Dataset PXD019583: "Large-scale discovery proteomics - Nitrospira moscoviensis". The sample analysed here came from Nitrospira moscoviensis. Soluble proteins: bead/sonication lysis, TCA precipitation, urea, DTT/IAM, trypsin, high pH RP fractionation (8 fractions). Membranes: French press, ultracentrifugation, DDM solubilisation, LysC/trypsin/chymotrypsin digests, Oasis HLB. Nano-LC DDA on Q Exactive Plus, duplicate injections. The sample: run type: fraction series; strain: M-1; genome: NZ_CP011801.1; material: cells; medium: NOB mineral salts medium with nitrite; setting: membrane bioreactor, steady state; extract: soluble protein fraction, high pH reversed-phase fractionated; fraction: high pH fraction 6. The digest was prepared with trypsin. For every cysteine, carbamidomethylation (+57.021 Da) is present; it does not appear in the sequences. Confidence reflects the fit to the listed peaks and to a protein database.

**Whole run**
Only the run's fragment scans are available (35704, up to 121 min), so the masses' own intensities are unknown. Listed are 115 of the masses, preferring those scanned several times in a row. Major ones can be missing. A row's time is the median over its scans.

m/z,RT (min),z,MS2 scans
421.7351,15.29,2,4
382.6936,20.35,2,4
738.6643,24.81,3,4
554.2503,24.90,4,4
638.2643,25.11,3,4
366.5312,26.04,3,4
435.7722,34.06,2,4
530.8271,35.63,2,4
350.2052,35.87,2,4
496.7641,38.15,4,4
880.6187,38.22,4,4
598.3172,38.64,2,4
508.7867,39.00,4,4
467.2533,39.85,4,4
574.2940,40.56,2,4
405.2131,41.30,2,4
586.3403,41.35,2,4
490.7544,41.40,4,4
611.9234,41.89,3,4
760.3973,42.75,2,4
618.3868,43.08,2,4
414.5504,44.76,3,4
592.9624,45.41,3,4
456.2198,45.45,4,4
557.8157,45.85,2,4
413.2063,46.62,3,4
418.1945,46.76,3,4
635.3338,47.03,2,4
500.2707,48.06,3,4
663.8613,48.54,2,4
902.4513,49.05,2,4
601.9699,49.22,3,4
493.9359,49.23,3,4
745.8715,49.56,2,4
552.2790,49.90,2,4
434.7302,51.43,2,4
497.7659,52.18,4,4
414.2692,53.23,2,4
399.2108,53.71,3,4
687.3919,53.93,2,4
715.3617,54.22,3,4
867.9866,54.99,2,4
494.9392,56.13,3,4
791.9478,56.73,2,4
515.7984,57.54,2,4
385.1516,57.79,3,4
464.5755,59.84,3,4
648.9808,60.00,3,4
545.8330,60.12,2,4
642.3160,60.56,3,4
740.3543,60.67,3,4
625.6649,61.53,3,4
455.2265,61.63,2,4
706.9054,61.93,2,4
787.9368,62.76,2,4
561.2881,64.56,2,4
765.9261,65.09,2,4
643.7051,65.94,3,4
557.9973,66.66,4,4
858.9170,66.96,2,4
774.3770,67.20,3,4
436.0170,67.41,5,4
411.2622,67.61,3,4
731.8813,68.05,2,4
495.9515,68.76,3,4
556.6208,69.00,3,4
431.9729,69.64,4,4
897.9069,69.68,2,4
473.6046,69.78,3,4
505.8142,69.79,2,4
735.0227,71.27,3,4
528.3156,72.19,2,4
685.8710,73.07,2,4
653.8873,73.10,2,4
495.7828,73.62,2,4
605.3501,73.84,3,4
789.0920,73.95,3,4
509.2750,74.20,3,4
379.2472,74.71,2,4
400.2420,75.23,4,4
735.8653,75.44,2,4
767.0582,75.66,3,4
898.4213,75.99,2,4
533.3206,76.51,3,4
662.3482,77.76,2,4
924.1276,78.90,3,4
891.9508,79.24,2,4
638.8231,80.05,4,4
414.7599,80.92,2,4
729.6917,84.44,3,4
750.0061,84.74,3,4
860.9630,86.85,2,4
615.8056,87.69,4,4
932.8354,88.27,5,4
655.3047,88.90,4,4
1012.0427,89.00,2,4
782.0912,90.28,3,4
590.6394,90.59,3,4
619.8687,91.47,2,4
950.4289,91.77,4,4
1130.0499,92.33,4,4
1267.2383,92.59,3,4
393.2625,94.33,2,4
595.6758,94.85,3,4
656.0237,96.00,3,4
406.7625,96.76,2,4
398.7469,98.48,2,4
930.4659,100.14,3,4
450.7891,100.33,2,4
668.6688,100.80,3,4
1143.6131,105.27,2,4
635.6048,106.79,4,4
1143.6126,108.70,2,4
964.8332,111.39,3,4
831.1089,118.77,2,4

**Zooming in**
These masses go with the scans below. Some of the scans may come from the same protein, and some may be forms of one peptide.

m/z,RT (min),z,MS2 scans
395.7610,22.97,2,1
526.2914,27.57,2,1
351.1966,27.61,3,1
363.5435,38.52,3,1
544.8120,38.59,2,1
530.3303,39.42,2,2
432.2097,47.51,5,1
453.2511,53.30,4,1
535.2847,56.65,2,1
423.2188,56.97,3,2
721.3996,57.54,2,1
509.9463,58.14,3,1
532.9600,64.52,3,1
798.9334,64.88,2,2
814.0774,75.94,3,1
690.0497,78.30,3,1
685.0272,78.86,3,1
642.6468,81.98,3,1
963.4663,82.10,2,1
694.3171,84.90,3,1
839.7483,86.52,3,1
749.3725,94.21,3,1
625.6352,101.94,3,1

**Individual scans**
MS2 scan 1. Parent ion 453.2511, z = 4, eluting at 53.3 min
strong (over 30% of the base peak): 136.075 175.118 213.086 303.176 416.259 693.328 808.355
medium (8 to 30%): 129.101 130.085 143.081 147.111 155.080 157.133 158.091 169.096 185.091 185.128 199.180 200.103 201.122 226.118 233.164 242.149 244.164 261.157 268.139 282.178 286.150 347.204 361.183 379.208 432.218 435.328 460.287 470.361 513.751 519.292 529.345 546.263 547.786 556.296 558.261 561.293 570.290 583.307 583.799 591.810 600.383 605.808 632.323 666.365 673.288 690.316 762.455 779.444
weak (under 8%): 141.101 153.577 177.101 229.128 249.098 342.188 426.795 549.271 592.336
Peptide matches:
#1 GRGATDDKGPALAALLGAR	0.99
From: Putative Peptidase M20 (NITMOv2_4593, A0A0K2GJ51)
Fragment assignments: y1 = 175.118, y3 = 303.176, y4 = 416.259, y5 = 529.345, y6 = 600.383, b4 = 342.188, b6 = 558.261, b7 = 673.288, b11^2+ = 513.751, b12^2+ = 570.290, b13^2+ = 605.808, y1-NH3 = 158.091, y2-NH3 = 229.128, y3-NH3 = 286.150, b12-H2O^2+ = 561.293, b14-H2O^2+ = 632.323, GPA internal = 226.118, LGA internal = 242.149, PAL internal = 282.178

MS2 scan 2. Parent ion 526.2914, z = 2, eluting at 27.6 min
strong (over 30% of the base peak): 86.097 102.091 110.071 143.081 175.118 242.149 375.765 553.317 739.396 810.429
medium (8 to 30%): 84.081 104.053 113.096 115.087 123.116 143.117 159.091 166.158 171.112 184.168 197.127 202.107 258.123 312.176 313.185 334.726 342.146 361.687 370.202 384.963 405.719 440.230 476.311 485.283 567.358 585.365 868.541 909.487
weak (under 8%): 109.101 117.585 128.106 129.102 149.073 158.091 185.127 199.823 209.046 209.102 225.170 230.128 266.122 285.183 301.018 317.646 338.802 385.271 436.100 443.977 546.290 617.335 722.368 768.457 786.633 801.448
Peptide matches:
#1 AAVAWIQHR	0.99
From: Transmembrane protein (NITMOv2_1063, A0A0K2G9G3)
Fragment assignments: y1 = 175.118, y2 = 312.176, y3 = 440.230, y4 = 553.317, y5 = 739.396, y5^2+ = 370.202, y6 = 810.429, y6^2+ = 405.719, b2 = 143.081, b3 = 242.149, b4 = 313.185, y1-NH3 = 158.091, y5-NH3 = 722.368, y5-NH3^2+ = 361.687, a2 = 115.087, AV-CO internal = 143.117, AV internal = 171.112, AW-CO internal = 230.128, AW internal = 258.123, QH internal = 266.122, L/I immonium = 86.097, H immonium = 110.071, W immonium = 159.091

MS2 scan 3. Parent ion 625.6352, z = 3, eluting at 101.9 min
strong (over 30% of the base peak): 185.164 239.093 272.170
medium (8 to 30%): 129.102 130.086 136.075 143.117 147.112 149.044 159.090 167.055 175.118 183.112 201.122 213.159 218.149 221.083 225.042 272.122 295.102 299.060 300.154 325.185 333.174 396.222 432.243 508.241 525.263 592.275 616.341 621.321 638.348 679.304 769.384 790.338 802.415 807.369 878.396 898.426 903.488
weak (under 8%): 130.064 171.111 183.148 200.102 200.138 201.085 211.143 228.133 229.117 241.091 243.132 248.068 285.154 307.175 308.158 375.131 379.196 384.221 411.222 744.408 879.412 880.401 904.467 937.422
Peptide matches:
#1 NPLAELMEVAQSCVDAK	0.99
From: Putative Peptidase M20 (NITMOv2_4593, A0A0K2GJ51)
Fragment assignments: y1 = 147.112, y2 = 218.149, y3 = 333.174, y4 = 432.243, y5 = 592.275, y6 = 679.304, y7 = 807.369, y8 = 878.396, b3 = 325.185, b4 = 396.222, b5 = 525.263, b6 = 638.348, b7 = 769.384, b8 = 898.426, y1-H2O = 129.102, y1-NH3 = 130.086, y2-H2O = 200.138, y2-NH3 = 201.122, y7-NH3 = 790.338, b3-H2O = 307.175, b3-NH3 = 308.158, b4-NH3 = 379.196, b5-NH3 = 508.241, b6-NH3 = 621.321, EVA internal = 300.154, CVD internal = 375.131, PLAE internal = 411.222

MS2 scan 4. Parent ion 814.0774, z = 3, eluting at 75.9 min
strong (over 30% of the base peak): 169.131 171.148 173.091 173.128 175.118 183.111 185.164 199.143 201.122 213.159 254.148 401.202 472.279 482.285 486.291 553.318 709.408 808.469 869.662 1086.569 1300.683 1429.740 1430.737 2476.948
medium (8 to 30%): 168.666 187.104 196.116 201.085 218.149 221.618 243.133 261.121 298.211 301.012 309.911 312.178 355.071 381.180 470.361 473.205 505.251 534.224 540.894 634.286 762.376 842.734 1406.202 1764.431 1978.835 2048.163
Peptide matches:
#1 VTAEVMGSHVETLYDVGVAGLHR	0.99
From: PurE domain-containing protein (NITMOv2_0481, A0A0K2G8K9)
Fragment assignments: y1 = 175.118, y2 = 312.178, y4 = 482.285, y5 = 553.318, y7 = 709.408, y8 = 808.469, y10 = 1086.569, y12 = 1300.683, y13 = 1429.740, b2 = 201.122, b4 = 401.202, b2-H2O = 183.111, b3-H2O = 254.148, a2 = 173.128, TA internal = 173.091, AE internal = 201.085, y13 isotope = 1430.737

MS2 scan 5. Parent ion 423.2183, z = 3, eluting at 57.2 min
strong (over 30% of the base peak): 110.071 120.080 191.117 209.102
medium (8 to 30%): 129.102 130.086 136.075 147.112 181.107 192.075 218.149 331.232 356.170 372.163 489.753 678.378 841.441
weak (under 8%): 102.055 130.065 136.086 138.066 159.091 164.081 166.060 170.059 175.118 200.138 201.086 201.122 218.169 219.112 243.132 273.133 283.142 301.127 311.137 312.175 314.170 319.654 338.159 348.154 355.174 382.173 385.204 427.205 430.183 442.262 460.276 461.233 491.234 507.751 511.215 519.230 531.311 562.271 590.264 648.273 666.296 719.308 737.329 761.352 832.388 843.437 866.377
Peptide matches:
#1 AFAHYFAELAK	0.99
From: Putative Peptidase M20 (NITMOv2_4593, A0A0K2GJ51)
Fragment assignments: y1 = 147.112, y2 = 218.149, y3 = 331.232, y4 = 460.276, y5 = 531.311, y6 = 678.378, y7 = 841.441, y8^2+ = 489.753, b2 = 219.112, b4 = 427.205, b5 = 590.264, b6 = 737.329, y1-H2O = 129.102, y1-NH3 = 130.086, y2-H2O = 200.138, y2-NH3 = 201.122, y4-H2O = 442.262, a2 = 191.117, a5 = 562.271, AH-CO internal = 181.107, AE internal = 201.086, AH internal = 209.102, EL internal = 243.132, HY-CO internal = 273.133, YF-CO internal = 283.142, HY internal = 301.127, YF internal = 311.137, AEL internal = 314.170, FAE internal = 348.154, FAH internal = 356.170, AHY internal = 372.163, YFA internal = 382.173, AELA internal = 385.204, YFAE internal = 511.215, FAHY internal = 519.230, E immonium = 102.055, H immonium = 110.071, F immonium = 120.080, Y immonium = 136.075

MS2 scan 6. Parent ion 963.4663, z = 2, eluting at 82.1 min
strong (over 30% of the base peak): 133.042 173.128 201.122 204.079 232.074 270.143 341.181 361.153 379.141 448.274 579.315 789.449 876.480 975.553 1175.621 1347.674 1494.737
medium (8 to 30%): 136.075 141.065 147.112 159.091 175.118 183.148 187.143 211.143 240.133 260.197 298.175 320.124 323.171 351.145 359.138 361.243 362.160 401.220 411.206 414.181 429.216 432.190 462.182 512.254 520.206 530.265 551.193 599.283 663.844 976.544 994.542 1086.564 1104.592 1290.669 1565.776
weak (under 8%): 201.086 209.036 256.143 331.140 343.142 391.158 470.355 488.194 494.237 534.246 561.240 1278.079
Peptide matches:
#1 TVCAFGDAEVSPIMSTLK	0.99
From: NADH-quinone oxidoreductase subunit F (nuoF, A0A0K2G7R9)
Fragment assignments: y1 = 147.112, y2 = 260.197, y3 = 361.243, y4 = 448.274, y5 = 579.315, y7 = 789.449, y8 = 876.480, y9 = 975.553, y10 = 1104.592, y11 = 1175.621, y12 = 1290.669, y13 = 1347.674, y14 = 1494.737, y15 = 1565.776, b2 = 201.122, b3 = 361.153, b4 = 432.190, b3-H2O = 343.142, b4-H2O = 414.181, b5-H2O = 561.240, a2 = 173.128, PI-CO internal = 183.148, AE internal = 201.086, CA-CO internal = 204.079, PI internal = 211.143, CA internal = 232.074, SPI internal = 298.175, FGD internal = 320.124, VCA internal = 331.140, CAF internal = 379.141, AFGD internal = 391.158, SPIM internal = 429.216, PIMST internal = 530.265, C(cam) immonium = 133.042

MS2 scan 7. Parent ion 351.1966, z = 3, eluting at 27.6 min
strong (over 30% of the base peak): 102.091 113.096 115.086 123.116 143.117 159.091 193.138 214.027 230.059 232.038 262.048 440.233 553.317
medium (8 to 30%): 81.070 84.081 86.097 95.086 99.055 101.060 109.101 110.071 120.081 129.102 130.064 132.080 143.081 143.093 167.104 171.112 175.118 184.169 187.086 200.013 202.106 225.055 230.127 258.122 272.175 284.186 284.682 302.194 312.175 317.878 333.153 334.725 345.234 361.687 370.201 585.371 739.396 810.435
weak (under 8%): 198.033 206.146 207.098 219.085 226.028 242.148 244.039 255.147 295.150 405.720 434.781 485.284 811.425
The same neutral mass as scan 2, in a different charge state and at about the same time. Recurring here: that scan's y1, y2, y3, y4, y5, y5^2+, y6 and y6^2+.
Peptide matches:
#1 AAVAWIQHR	0.99
From: Transmembrane protein (NITMOv2_1063, A0A0K2G9G3)
Fragment assignments: y1 = 175.118, y2 = 312.175, y3 = 440.233, y4 = 553.317, y5 = 739.396, y5^2+ = 370.201, y6 = 810.435, y6^2+ = 405.720, b2 = 143.081, b3 = 242.148, y2-NH3 = 295.150, y5-NH3^2+ = 361.687, a2 = 115.086, L/I immonium = 86.097, H immonium = 110.071, W immonium = 159.091

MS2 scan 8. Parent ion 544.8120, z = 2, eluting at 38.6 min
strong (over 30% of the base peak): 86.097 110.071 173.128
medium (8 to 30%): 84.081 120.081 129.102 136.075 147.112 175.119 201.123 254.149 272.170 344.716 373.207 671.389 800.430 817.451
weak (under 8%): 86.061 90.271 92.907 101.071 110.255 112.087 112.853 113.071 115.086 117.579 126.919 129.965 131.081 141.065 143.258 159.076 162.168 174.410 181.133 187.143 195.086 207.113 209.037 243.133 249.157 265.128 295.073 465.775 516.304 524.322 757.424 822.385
Peptide matches:
#1 GTIEFLRPR	0.95
From: maltose alpha-D-glucosyltransferase (treS, A0A0K2GH45)
Fragment assignments: y1 = 175.119, y2 = 272.170, y5^2+ = 344.716, y7^2+ = 465.775, y8^2+ = 516.304, b2 = 159.076, b7 = 817.451, y4-NH3 = 524.322, y5-NH3 = 671.389, b2-H2O = 141.065, b3-H2O = 254.149, b7-NH3 = 800.430, a2 = 131.081, IE internal = 243.133, L/I immonium = 86.097, R-NH3 immonium = 112.087, F immonium = 120.081

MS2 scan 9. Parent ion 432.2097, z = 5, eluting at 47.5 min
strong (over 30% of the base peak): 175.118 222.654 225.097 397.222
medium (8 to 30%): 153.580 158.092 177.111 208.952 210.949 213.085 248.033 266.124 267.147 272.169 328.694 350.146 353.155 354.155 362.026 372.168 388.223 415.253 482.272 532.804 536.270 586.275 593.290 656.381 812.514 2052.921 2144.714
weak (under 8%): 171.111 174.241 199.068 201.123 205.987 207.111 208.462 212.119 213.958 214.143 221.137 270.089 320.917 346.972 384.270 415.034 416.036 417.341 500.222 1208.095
Peptide matches:
#1 FFSHQPDLNYDHPDLRR	0.90
From: maltose alpha-D-glucosyltransferase (treS, A0A0K2GH45)
Fragment assignments: y1 = 175.118, y3^2+ = 222.654, y5 = 656.381, y5^2+ = 328.694, y6^2+ = 397.222, y8^2+ = 536.270, y9^2+ = 593.290, y1-NH3 = 158.092, y3-NH3^2+ = 214.143, a2 = 267.147, PD internal = 213.085, SH internal = 225.097, HQ internal = 266.124, DHP internal = 350.146, SHQ internal = 353.155, FSH-H2O internal = 354.155, FSH internal = 372.168, PDLR internal = 482.272, FSHQ internal = 500.222

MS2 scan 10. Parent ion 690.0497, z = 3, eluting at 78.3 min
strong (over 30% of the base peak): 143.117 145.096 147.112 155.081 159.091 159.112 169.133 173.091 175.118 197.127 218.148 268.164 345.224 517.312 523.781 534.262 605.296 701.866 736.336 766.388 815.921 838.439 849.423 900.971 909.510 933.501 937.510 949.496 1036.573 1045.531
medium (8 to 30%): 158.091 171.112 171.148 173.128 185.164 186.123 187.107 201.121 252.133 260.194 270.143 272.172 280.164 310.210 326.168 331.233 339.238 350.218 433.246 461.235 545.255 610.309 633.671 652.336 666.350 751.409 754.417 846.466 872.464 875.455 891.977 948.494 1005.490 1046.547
Peptide matches:
#1 TAIPRPDSVVVSDTIWIAK	0.99
From: Putative Peptidase M20 (NITMOv2_4593, A0A0K2GJ51)
Fragment assignments: y1 = 147.112, y2 = 218.148, y3 = 331.233, y4 = 517.312, y7 = 846.466, y8 = 933.501, y16^2+ = 891.977, b2 = 173.091, b7 = 751.409, b8 = 838.439, b9 = 937.510, b10 = 1036.573, y2-NH3 = 201.121, b2-H2O = 155.081, b3-H2O = 268.164, a2 = 145.096, a9 = 909.510, PRPDSV internal = 652.336, W immonium = 159.091

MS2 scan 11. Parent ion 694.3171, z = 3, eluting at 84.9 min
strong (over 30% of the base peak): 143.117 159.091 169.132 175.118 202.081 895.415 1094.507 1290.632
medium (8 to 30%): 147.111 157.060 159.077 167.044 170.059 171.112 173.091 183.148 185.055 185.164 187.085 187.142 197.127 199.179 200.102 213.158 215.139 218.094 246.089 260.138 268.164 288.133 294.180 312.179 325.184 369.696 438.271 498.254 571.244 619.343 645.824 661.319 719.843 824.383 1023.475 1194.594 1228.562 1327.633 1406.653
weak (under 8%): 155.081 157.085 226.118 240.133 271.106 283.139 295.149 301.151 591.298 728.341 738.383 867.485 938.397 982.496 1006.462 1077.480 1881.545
Peptide matches:
#1 SNWTWDPVAQAYYWHR via the M+1 peak	0.99
From: maltose alpha-D-glucosyltransferase (treS, A0A0K2GH45)
Fragment assignments: y1 = 175.118, y2 = 312.179, y3 = 498.254, y4 = 661.319, y5 = 824.383, y6 = 895.415, y7 = 1023.475, y8 = 1094.507, y10 = 1290.632, y10^2+ = 645.824, b2 = 202.081, y2-NH3 = 295.149, y7-NH3 = 1006.462, y8-NH3 = 1077.480, b2-NH3 = 185.055, VA-CO internal = 143.117, PV-CO internal = 169.132, VA internal = 171.112, PV internal = 197.127, AQ internal = 200.102, WT-CO internal = 260.138, PVA internal = 268.164, WT internal = 288.133, W immonium = 159.091

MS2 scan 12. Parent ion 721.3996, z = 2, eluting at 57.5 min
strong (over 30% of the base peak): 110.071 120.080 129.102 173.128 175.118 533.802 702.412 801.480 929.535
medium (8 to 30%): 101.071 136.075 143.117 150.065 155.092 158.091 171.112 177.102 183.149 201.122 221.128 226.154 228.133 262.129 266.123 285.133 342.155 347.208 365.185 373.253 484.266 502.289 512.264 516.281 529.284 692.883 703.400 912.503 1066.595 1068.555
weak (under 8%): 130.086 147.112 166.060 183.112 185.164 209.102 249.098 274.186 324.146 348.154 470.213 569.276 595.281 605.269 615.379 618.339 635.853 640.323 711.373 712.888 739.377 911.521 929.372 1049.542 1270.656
Peptide matches:
#1 GLGFHQVSLEVVR via the M+1 peak	0.99
From: Biopolymer transport protein exbD (exbD, A0A0K2G8T1)
Fragment assignments: y1 = 175.118, y2 = 274.186, y3 = 373.253, y4 = 502.289, y5 = 615.379, y6 = 702.412, y7 = 801.480, y8 = 929.535, y9 = 1066.595, y9^2+ = 533.802, y11^2+ = 635.853, b2 = 171.112, b3 = 228.133, b5 = 512.264, b6 = 640.323, b7 = 739.377, b10 = 1068.555, y1-NH3 = 158.091, y8-H2O = 911.521, y8-NH3 = 912.503, a2 = 143.117, a5 = 484.266, SL-CO internal = 173.128, SL-H2O internal = 183.112, SL internal = 201.122, HQ internal = 266.123, FH internal = 285.133, GFH internal = 342.155, GFHQ internal = 470.213, Q immonium = 101.071, H immonium = 110.071, F immonium = 120.080

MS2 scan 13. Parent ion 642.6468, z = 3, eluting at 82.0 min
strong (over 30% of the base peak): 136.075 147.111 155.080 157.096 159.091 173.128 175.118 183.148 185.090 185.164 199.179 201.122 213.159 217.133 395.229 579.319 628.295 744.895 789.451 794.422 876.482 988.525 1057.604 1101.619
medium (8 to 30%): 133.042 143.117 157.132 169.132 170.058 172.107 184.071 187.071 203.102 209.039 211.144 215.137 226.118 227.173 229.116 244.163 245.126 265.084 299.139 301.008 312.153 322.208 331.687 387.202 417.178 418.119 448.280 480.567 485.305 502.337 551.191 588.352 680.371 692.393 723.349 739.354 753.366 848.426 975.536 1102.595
Same neutral mass as scan 6, at another charge and at about the same time. The peaks in common include scan 6's b2, y1, y4, y5, y7, y8 and y9.
Peptide matches:
#1 TVCAFGDAEVSPIMSTLK	0.90
From: NADH-quinone oxidoreductase subunit F (nuoF, A0A0K2G7R9)
Fragment assignments: y1 = 147.111, y4 = 448.280, y5 = 579.319, y6 = 692.393, y7 = 789.451, y7^2+ = 395.229, y8 = 876.482, y9 = 975.536, b2 = 201.122, y14-NH3^2+ = 739.354, a2 = 173.128, C(cam) immonium = 133.042

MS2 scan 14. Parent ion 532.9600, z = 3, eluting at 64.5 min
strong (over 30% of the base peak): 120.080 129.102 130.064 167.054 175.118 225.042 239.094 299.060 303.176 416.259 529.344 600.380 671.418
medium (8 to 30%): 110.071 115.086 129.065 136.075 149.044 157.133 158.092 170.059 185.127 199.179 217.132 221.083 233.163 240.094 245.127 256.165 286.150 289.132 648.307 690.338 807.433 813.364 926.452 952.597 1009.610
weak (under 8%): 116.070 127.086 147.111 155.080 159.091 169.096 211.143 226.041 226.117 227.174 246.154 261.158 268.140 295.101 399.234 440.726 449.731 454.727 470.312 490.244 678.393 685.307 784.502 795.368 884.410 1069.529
Against scan 1, this peptide measures about 213.12 Da lighter. Recurring here: that scan's y1, y3, y4, y5 and y6.
Peptide matches:
#1 GATDDKGPALAALLGAR	0.99
From: Putative Peptidase M20 (NITMOv2_4593, A0A0K2GJ51)
Fragment assignments: y1 = 175.118, y2 = 246.154, y3 = 303.176, y4 = 416.259, y5 = 529.344, y6 = 600.380, y7 = 671.418, y8 = 784.502, y10 = 952.597, y11 = 1009.610, b2 = 129.065, b9 = 813.364, b10 = 926.452, y1-NH3 = 158.092, y3-NH3 = 286.150, y4-NH3 = 399.234, b9-H2O = 795.368, b10-H2O^2+ = 454.727, b11-H2O^2+ = 490.244, GPA internal = 226.117, ALA internal = 256.165

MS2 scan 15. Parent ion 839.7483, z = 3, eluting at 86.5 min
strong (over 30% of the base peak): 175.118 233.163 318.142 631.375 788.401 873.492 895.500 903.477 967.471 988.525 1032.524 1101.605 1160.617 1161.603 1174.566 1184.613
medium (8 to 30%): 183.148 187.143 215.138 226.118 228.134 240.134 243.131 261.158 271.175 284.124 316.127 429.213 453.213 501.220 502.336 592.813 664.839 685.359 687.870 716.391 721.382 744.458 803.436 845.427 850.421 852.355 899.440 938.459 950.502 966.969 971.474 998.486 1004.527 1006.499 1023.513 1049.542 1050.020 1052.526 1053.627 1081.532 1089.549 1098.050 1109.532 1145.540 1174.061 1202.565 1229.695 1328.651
Peptide matches:
#1 FLWELEEEIGSPHFSQGLKDR	0.99
From: Putative Peptidase M20 (NITMOv2_4593, A0A0K2GJ51)
Fragment assignments: y1 = 175.118, y6 = 716.391, y7 = 803.436, y8 = 950.502, y10 = 1184.613, y10^2+ = 592.813, y12 = 1328.651, y12^2+ = 664.839, y13^2+ = 721.382, y15^2+ = 850.421, y17^2+ = 971.474, b2 = 261.158, a2 = 233.163, LWE internal = 429.213, ELEE internal = 501.220
Probable co-eluting peptide: GSLPYRNPFKPGYYGEANNKIDELETLIR, charge 4, m/z 839.43; its peaks: y4 = 502.336, y5 = 631.375, y6 = 744.458, b7 = 788.401, y8 = 988.525, b9 = 1032.524, y9 = 1101.605, b10 = 1160.617

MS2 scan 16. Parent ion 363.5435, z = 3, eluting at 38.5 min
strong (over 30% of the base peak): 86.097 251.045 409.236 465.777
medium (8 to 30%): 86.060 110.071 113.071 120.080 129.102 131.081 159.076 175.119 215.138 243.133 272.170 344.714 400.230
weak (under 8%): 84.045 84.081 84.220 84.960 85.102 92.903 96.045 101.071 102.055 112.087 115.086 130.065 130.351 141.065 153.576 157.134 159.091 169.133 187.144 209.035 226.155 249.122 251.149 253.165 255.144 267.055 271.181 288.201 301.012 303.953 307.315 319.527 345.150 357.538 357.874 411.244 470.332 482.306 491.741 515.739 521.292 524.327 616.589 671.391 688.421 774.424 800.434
Same neutral mass as scan 8, in a different charge state and at about the same time. Recurring here: that scan's b2, y1, y2, y5^2+ and y7^2+.
Peptide matches:
#1 GTIEFLRPR	0.99
From: maltose alpha-D-glucosyltransferase (treS, A0A0K2GH45)
Fragment assignments: y1 = 175.119, y2 = 272.170, y4^2+ = 271.181, y5 = 688.421, y5^2+ = 344.714, y7^2+ = 465.777, b2 = 159.076, y2-NH3 = 255.144, y3-NH3 = 411.244, y4-NH3 = 524.327, y5-NH3 = 671.391, b2-H2O = 141.065, b7-NH3 = 800.434, a2 = 131.081, parent-H2O^3+ = 357.538, TI-CO internal = 187.144, TI internal = 215.138, IE internal = 243.133, E-H2O immonium = 84.045, L/I immonium = 86.097, E immonium = 102.055, R-NH3 immonium = 112.087, F immonium = 120.080

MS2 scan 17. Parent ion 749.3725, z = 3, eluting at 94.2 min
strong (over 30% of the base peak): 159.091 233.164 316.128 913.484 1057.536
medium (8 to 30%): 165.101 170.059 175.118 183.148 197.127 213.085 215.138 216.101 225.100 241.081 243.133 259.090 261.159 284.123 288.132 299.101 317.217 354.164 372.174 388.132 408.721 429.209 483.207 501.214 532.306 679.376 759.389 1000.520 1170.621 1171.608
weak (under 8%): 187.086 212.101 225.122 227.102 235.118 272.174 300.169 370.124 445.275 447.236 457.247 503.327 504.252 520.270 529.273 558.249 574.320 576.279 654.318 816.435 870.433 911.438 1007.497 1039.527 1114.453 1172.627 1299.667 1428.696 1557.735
Against scan 15, the neutral mass is about 271.13 Da lighter. The peaks in common include scan 15's b2. Shifted by that mass, divided by the ion's charge: scan 15's y6 to 445.275 (y4 here), y7 to 532.306 (y5 here), y8 to 679.376 (y6 here), y10 to 913.484 (y8 here), y10^2+ to 457.247 (y8^2+ here).
Peptide matches:
#1 FLWELEEEIGSPHFSQGLK	0.99
From: Putative Peptidase M20 (NITMOv2_4593, A0A0K2GJ51)
Fragment assignments: y3 = 317.217, y4 = 445.275, y5 = 532.306, y6 = 679.376, y7 = 816.435, y7^2+ = 408.721, y8 = 913.484, y8^2+ = 457.247, y9 = 1000.520, y10 = 1057.536, y10^2+ = 529.273, y11 = 1170.621, y12 = 1299.667, y13 = 1428.696, y14 = 1557.735, b2 = 261.159, b3 = 447.236, b4 = 576.279, y10-H2O = 1039.527, y10-H2O^2+ = 520.270, a2 = 233.164, EL-CO internal = 215.138, EL-H2O internal = 225.122, PH internal = 235.118, EE-H2O internal = 241.081, EL internal = 243.133, EE internal = 259.090, LW-CO internal = 272.174, WE-CO internal = 288.132, LW internal = 300.169, WE internal = 316.128, ELE-H2O internal = 354.164, EEE-H2O internal = 370.124, ELE internal = 372.174, EEE internal = 388.132, LWE internal = 429.209, ELEE internal = 501.214, WELE internal = 558.249, W immonium = 159.091

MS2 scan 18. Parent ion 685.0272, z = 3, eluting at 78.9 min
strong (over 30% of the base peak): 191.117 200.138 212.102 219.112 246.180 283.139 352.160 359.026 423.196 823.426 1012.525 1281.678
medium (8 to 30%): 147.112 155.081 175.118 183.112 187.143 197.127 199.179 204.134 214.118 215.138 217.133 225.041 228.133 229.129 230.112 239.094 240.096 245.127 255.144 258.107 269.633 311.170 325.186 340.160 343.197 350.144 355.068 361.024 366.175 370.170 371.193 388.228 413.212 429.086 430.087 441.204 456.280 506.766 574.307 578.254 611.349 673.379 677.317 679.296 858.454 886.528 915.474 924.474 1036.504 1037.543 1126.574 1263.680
Peptide matches:
#1 AFIPGGASAPFLTPDHLDVK	0.90
From: NADH-quinone oxidoreductase subunit F (nuoF, A0A0K2G7R9)
Fragment assignments: y1 = 147.112, y2 = 246.180, y5 = 611.349, y7 = 823.426, y8 = 924.474, y11 = 1281.678, b2 = 219.112, y3-H2O = 343.197, y4-H2O = 456.280, a2 = 191.117, PGG internal = 212.102, ASA internal = 230.112, PGGA internal = 283.139, IPGG internal = 325.186, PDH internal = 350.144, DHL internal = 366.175, PGGAS internal = 370.170, PGGASA internal = 441.204, PDHLD internal = 578.254, PDHLDV internal = 677.317
Probable co-eluting peptide: ITQLIEQVNPGGQVWNVR, charge 3, m/z 684.37; its peaks: y1 = 175.118, b2 = 215.138, y3 = 388.228, y4 = 574.307, y5 = 673.379, y7 = 858.454, y8 = 915.474, y9 = 1012.525, y10 = 1126.574

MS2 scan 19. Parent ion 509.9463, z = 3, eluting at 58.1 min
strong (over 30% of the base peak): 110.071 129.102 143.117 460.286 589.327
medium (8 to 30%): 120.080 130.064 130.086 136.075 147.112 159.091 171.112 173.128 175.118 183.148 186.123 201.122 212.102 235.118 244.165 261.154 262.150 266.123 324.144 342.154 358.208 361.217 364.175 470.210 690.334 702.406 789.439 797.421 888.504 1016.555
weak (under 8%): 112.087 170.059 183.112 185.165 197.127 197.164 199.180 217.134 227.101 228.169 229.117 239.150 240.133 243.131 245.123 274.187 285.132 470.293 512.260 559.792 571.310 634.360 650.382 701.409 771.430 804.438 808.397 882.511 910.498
Peptide matches:
#1 GLGFHQVSLEVVRS	0.99
From: Biopolymer transport protein exbD (exbD, A0A0K2G8T1)
Fragment assignments: y2 = 262.150, y3 = 361.217, y4 = 460.286, y5 = 589.327, y6 = 702.406, y7 = 789.439, y8 = 888.504, y9 = 1016.555, b2 = 171.112, b5 = 512.260, y2-NH3 = 245.123, y5-H2O = 571.310, y7-H2O = 771.430, b8-H2O = 808.397, a2 = 143.117, SL-CO internal = 173.128, SL-H2O internal = 183.112, SL internal = 201.122, EV internal = 229.117, LE internal = 243.131, HQ internal = 266.123, FH internal = 285.132, GFH internal = 342.154, GFHQ internal = 470.210, H immonium = 110.071, R-NH3 immonium = 112.087, F immonium = 120.080

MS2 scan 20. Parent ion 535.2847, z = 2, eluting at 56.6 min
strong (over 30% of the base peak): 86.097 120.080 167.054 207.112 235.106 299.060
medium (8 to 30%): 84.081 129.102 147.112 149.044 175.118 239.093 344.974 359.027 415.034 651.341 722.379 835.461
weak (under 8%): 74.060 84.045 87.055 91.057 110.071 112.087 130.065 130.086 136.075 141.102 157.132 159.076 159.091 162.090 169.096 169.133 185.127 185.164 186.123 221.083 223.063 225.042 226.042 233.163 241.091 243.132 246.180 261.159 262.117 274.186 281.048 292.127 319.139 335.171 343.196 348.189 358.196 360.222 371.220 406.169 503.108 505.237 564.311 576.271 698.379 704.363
Peptide matches:
#1 SFLASGFNVK	0.99
From: Putative Peptidase M20 (NITMOv2_4593, A0A0K2GJ51)
Fragment assignments: y1 = 147.112, y2 = 246.180, y3 = 360.222, y5 = 564.311, y6 = 651.341, y7 = 722.379, y8 = 835.461, b2 = 235.106, b3 = 348.189, y1-H2O = 129.102, y1-NH3 = 130.086, y3-NH3 = 343.196, y7-H2O = 704.363, a2 = 207.112, LA-CO internal = 157.132, AS internal = 159.076, LA internal = 185.127, FL-CO internal = 233.163, FL internal = 261.159, FN internal = 262.117, SGF internal = 292.127, GFN internal = 319.139, SGFN internal = 406.169, K-NH3 immonium = 84.081, L/I immonium = 86.097, N immonium = 87.055, F immonium = 120.080

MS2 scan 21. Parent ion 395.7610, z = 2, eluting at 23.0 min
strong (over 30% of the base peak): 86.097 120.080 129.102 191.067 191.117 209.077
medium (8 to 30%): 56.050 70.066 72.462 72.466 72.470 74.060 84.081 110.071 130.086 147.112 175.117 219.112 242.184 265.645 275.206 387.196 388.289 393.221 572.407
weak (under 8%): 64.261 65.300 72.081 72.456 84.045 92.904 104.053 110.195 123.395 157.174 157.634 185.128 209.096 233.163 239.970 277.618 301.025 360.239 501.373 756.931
Peptide matches:
#1 AFALLKK	0.99
From: Putative Peptidase M20 (NITMOv2_4593, A0A0K2GJ51)
Fragment assignments: y1 = 147.112, y2 = 275.206, y3 = 388.289, y4 = 501.373, y5 = 572.407, y6^2+ = 360.239, b2 = 219.112, y1-H2O = 129.102, y1-NH3 = 130.086, a2 = 191.117, AL internal = 185.128, LK internal = 242.184, K-NH3 immonium = 84.081, L/I immonium = 86.097, F immonium = 120.080

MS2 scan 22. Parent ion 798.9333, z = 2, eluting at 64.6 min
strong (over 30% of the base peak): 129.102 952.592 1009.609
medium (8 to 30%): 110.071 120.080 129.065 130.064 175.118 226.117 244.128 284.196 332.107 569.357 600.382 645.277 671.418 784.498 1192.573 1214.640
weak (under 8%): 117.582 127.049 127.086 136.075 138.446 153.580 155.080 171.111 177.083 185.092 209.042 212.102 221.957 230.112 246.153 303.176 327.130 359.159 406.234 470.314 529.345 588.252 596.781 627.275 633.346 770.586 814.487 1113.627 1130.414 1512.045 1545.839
The same neutral mass as scan 14, at another charge and at about the same time. The peaks in common include that scan's y2, y3, y5, y6, y7, y8, y10 and y11.
Peptide matches:
#1 GATDDKGPALAALLGAR	0.99
From: Putative Peptidase M20 (NITMOv2_4593, A0A0K2GJ51)
Fragment assignments: y1 = 175.118, y2 = 246.153, y3 = 303.176, y5 = 529.345, y6 = 600.382, y7 = 671.418, y8 = 784.498, y10 = 952.592, y11 = 1009.609, y12^2+ = 569.357, b2 = 129.065, b3 = 230.112, b6 = 588.252, b7 = 645.277, b3-H2O = 212.102, b4-H2O = 327.130, b7-H2O = 627.275, GP-CO internal = 127.086, GP internal = 155.080, LG internal = 171.111, GPA internal = 226.117, DK internal = 244.128, LLG internal = 284.196, TDD internal = 332.107

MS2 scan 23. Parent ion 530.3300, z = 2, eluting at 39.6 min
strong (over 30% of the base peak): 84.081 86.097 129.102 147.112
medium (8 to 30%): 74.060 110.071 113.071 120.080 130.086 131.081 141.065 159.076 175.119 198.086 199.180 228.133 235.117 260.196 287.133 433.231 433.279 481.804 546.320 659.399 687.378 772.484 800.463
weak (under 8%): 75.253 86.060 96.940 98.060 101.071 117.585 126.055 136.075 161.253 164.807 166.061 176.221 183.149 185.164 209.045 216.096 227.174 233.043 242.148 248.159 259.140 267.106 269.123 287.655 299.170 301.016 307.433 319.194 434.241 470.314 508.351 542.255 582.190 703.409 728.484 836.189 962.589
Peptide matches:
#1 PPHELILLK	0.99
From: NADH-quinone oxidoreductase subunit F (nuoF, A0A0K2G7R9)
Fragment assignments: y1 = 147.112, y2 = 260.196, y6 = 728.484, y7^2+ = 433.279, y8 = 962.589, y8^2+ = 481.804, b5^2+ = 287.655, b6 = 687.378, b7 = 800.463, y1-H2O = 129.102, y1-NH3 = 130.086, PHELIL internal = 703.409, K-NH3 immonium = 84.081, L/I immonium = 86.097, H immonium = 110.071

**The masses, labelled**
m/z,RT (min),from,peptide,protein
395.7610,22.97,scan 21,AFALLKK,Putative Peptidase M20 (A0A0K2GJ51)
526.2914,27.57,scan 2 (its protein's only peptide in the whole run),AAVAWIQHR,Transmembrane protein (A0A0K2G9G3) (rests on one peptide)
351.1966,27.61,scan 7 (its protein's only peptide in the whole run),AAVAWIQHR,Transmembrane protein (A0A0K2G9G3) (rests on one peptide)
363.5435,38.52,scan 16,GTIEFLRPR,treS
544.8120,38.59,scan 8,GTIEFLRPR,treS
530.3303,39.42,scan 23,PPHELILLK,nuoF
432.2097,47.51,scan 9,FFSHQPDLNYDHPDLRR,treS
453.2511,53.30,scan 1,GRGATDDKGPALAALLGAR,Putative Peptidase M20 (A0A0K2GJ51)
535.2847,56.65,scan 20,SFLASGFNVK,Putative Peptidase M20 (A0A0K2GJ51)
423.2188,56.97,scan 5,AFAHYFAELAK,Putative Peptidase M20 (A0A0K2GJ51)
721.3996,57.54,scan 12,GLGFHQVSLEVVR via the M+1 peak,exbD
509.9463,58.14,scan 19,GLGFHQVSLEVVRS,exbD
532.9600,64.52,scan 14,GATDDKGPALAALLGAR,Putative Peptidase M20 (A0A0K2GJ51)
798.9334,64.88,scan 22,GATDDKGPALAALLGAR,Putative Peptidase M20 (A0A0K2GJ51)
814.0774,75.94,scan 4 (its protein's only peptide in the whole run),VTAEVMGSHVETLYDVGVAGLHR,PurE domain-containing protein (A0A0K2G8K9) (rests on one peptide)
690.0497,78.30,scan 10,TAIPRPDSVVVSDTIWIAK,Putative Peptidase M20 (A0A0K2GJ51)
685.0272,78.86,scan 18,AFIPGGASAPFLTPDHLDVK,nuoF
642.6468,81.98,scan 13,TVCAFGDAEVSPIMSTLK,nuoF
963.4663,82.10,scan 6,TVCAFGDAEVSPIMSTLK,nuoF
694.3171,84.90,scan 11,SNWTWDPVAQAYYWHR via the M+1 peak,treS
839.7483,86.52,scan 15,FLWELEEEIGSPHFSQGLKDR,Putative Peptidase M20 (A0A0K2GJ51)
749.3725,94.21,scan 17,FLWELEEEIGSPHFSQGLK,Putative Peptidase M20 (A0A0K2GJ51)
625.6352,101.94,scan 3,NPLAELMEVAQSCVDAK,Putative Peptidase M20 (A0A0K2GJ51)

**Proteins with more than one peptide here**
- Scans 1, 3, 5, 10, 14, 15, 17, 20, 21 and 22: 9 peptides of Putative Peptidase M20 (NITMOv2_4593, A0A0K2GJ51). These scans cover residues 115-133, 146-185, 222-238, 261-270, 338-344 and 441-451 of its 455 residues.
- Scans 6, 13, 18 and 23: 3 peptides of NADH-quinone oxidoreductase subunit F (nuoF, A0A0K2G7R9). These scans cover residues 2-10, 284-303 and 390-407 of its 435 residues.
- Scans 8, 9, 11 and 16: 3 peptides of maltose alpha-D-glucosyltransferase (treS, A0A0K2GH45). These scans cover residues 151-183 and 462-470 of its 559 residues.
- Scans 12 and 19: 2 peptides of Biopolymer transport protein exbD (exbD, A0A0K2G8T1). These scans cover residues 111-124 of its 124 residues.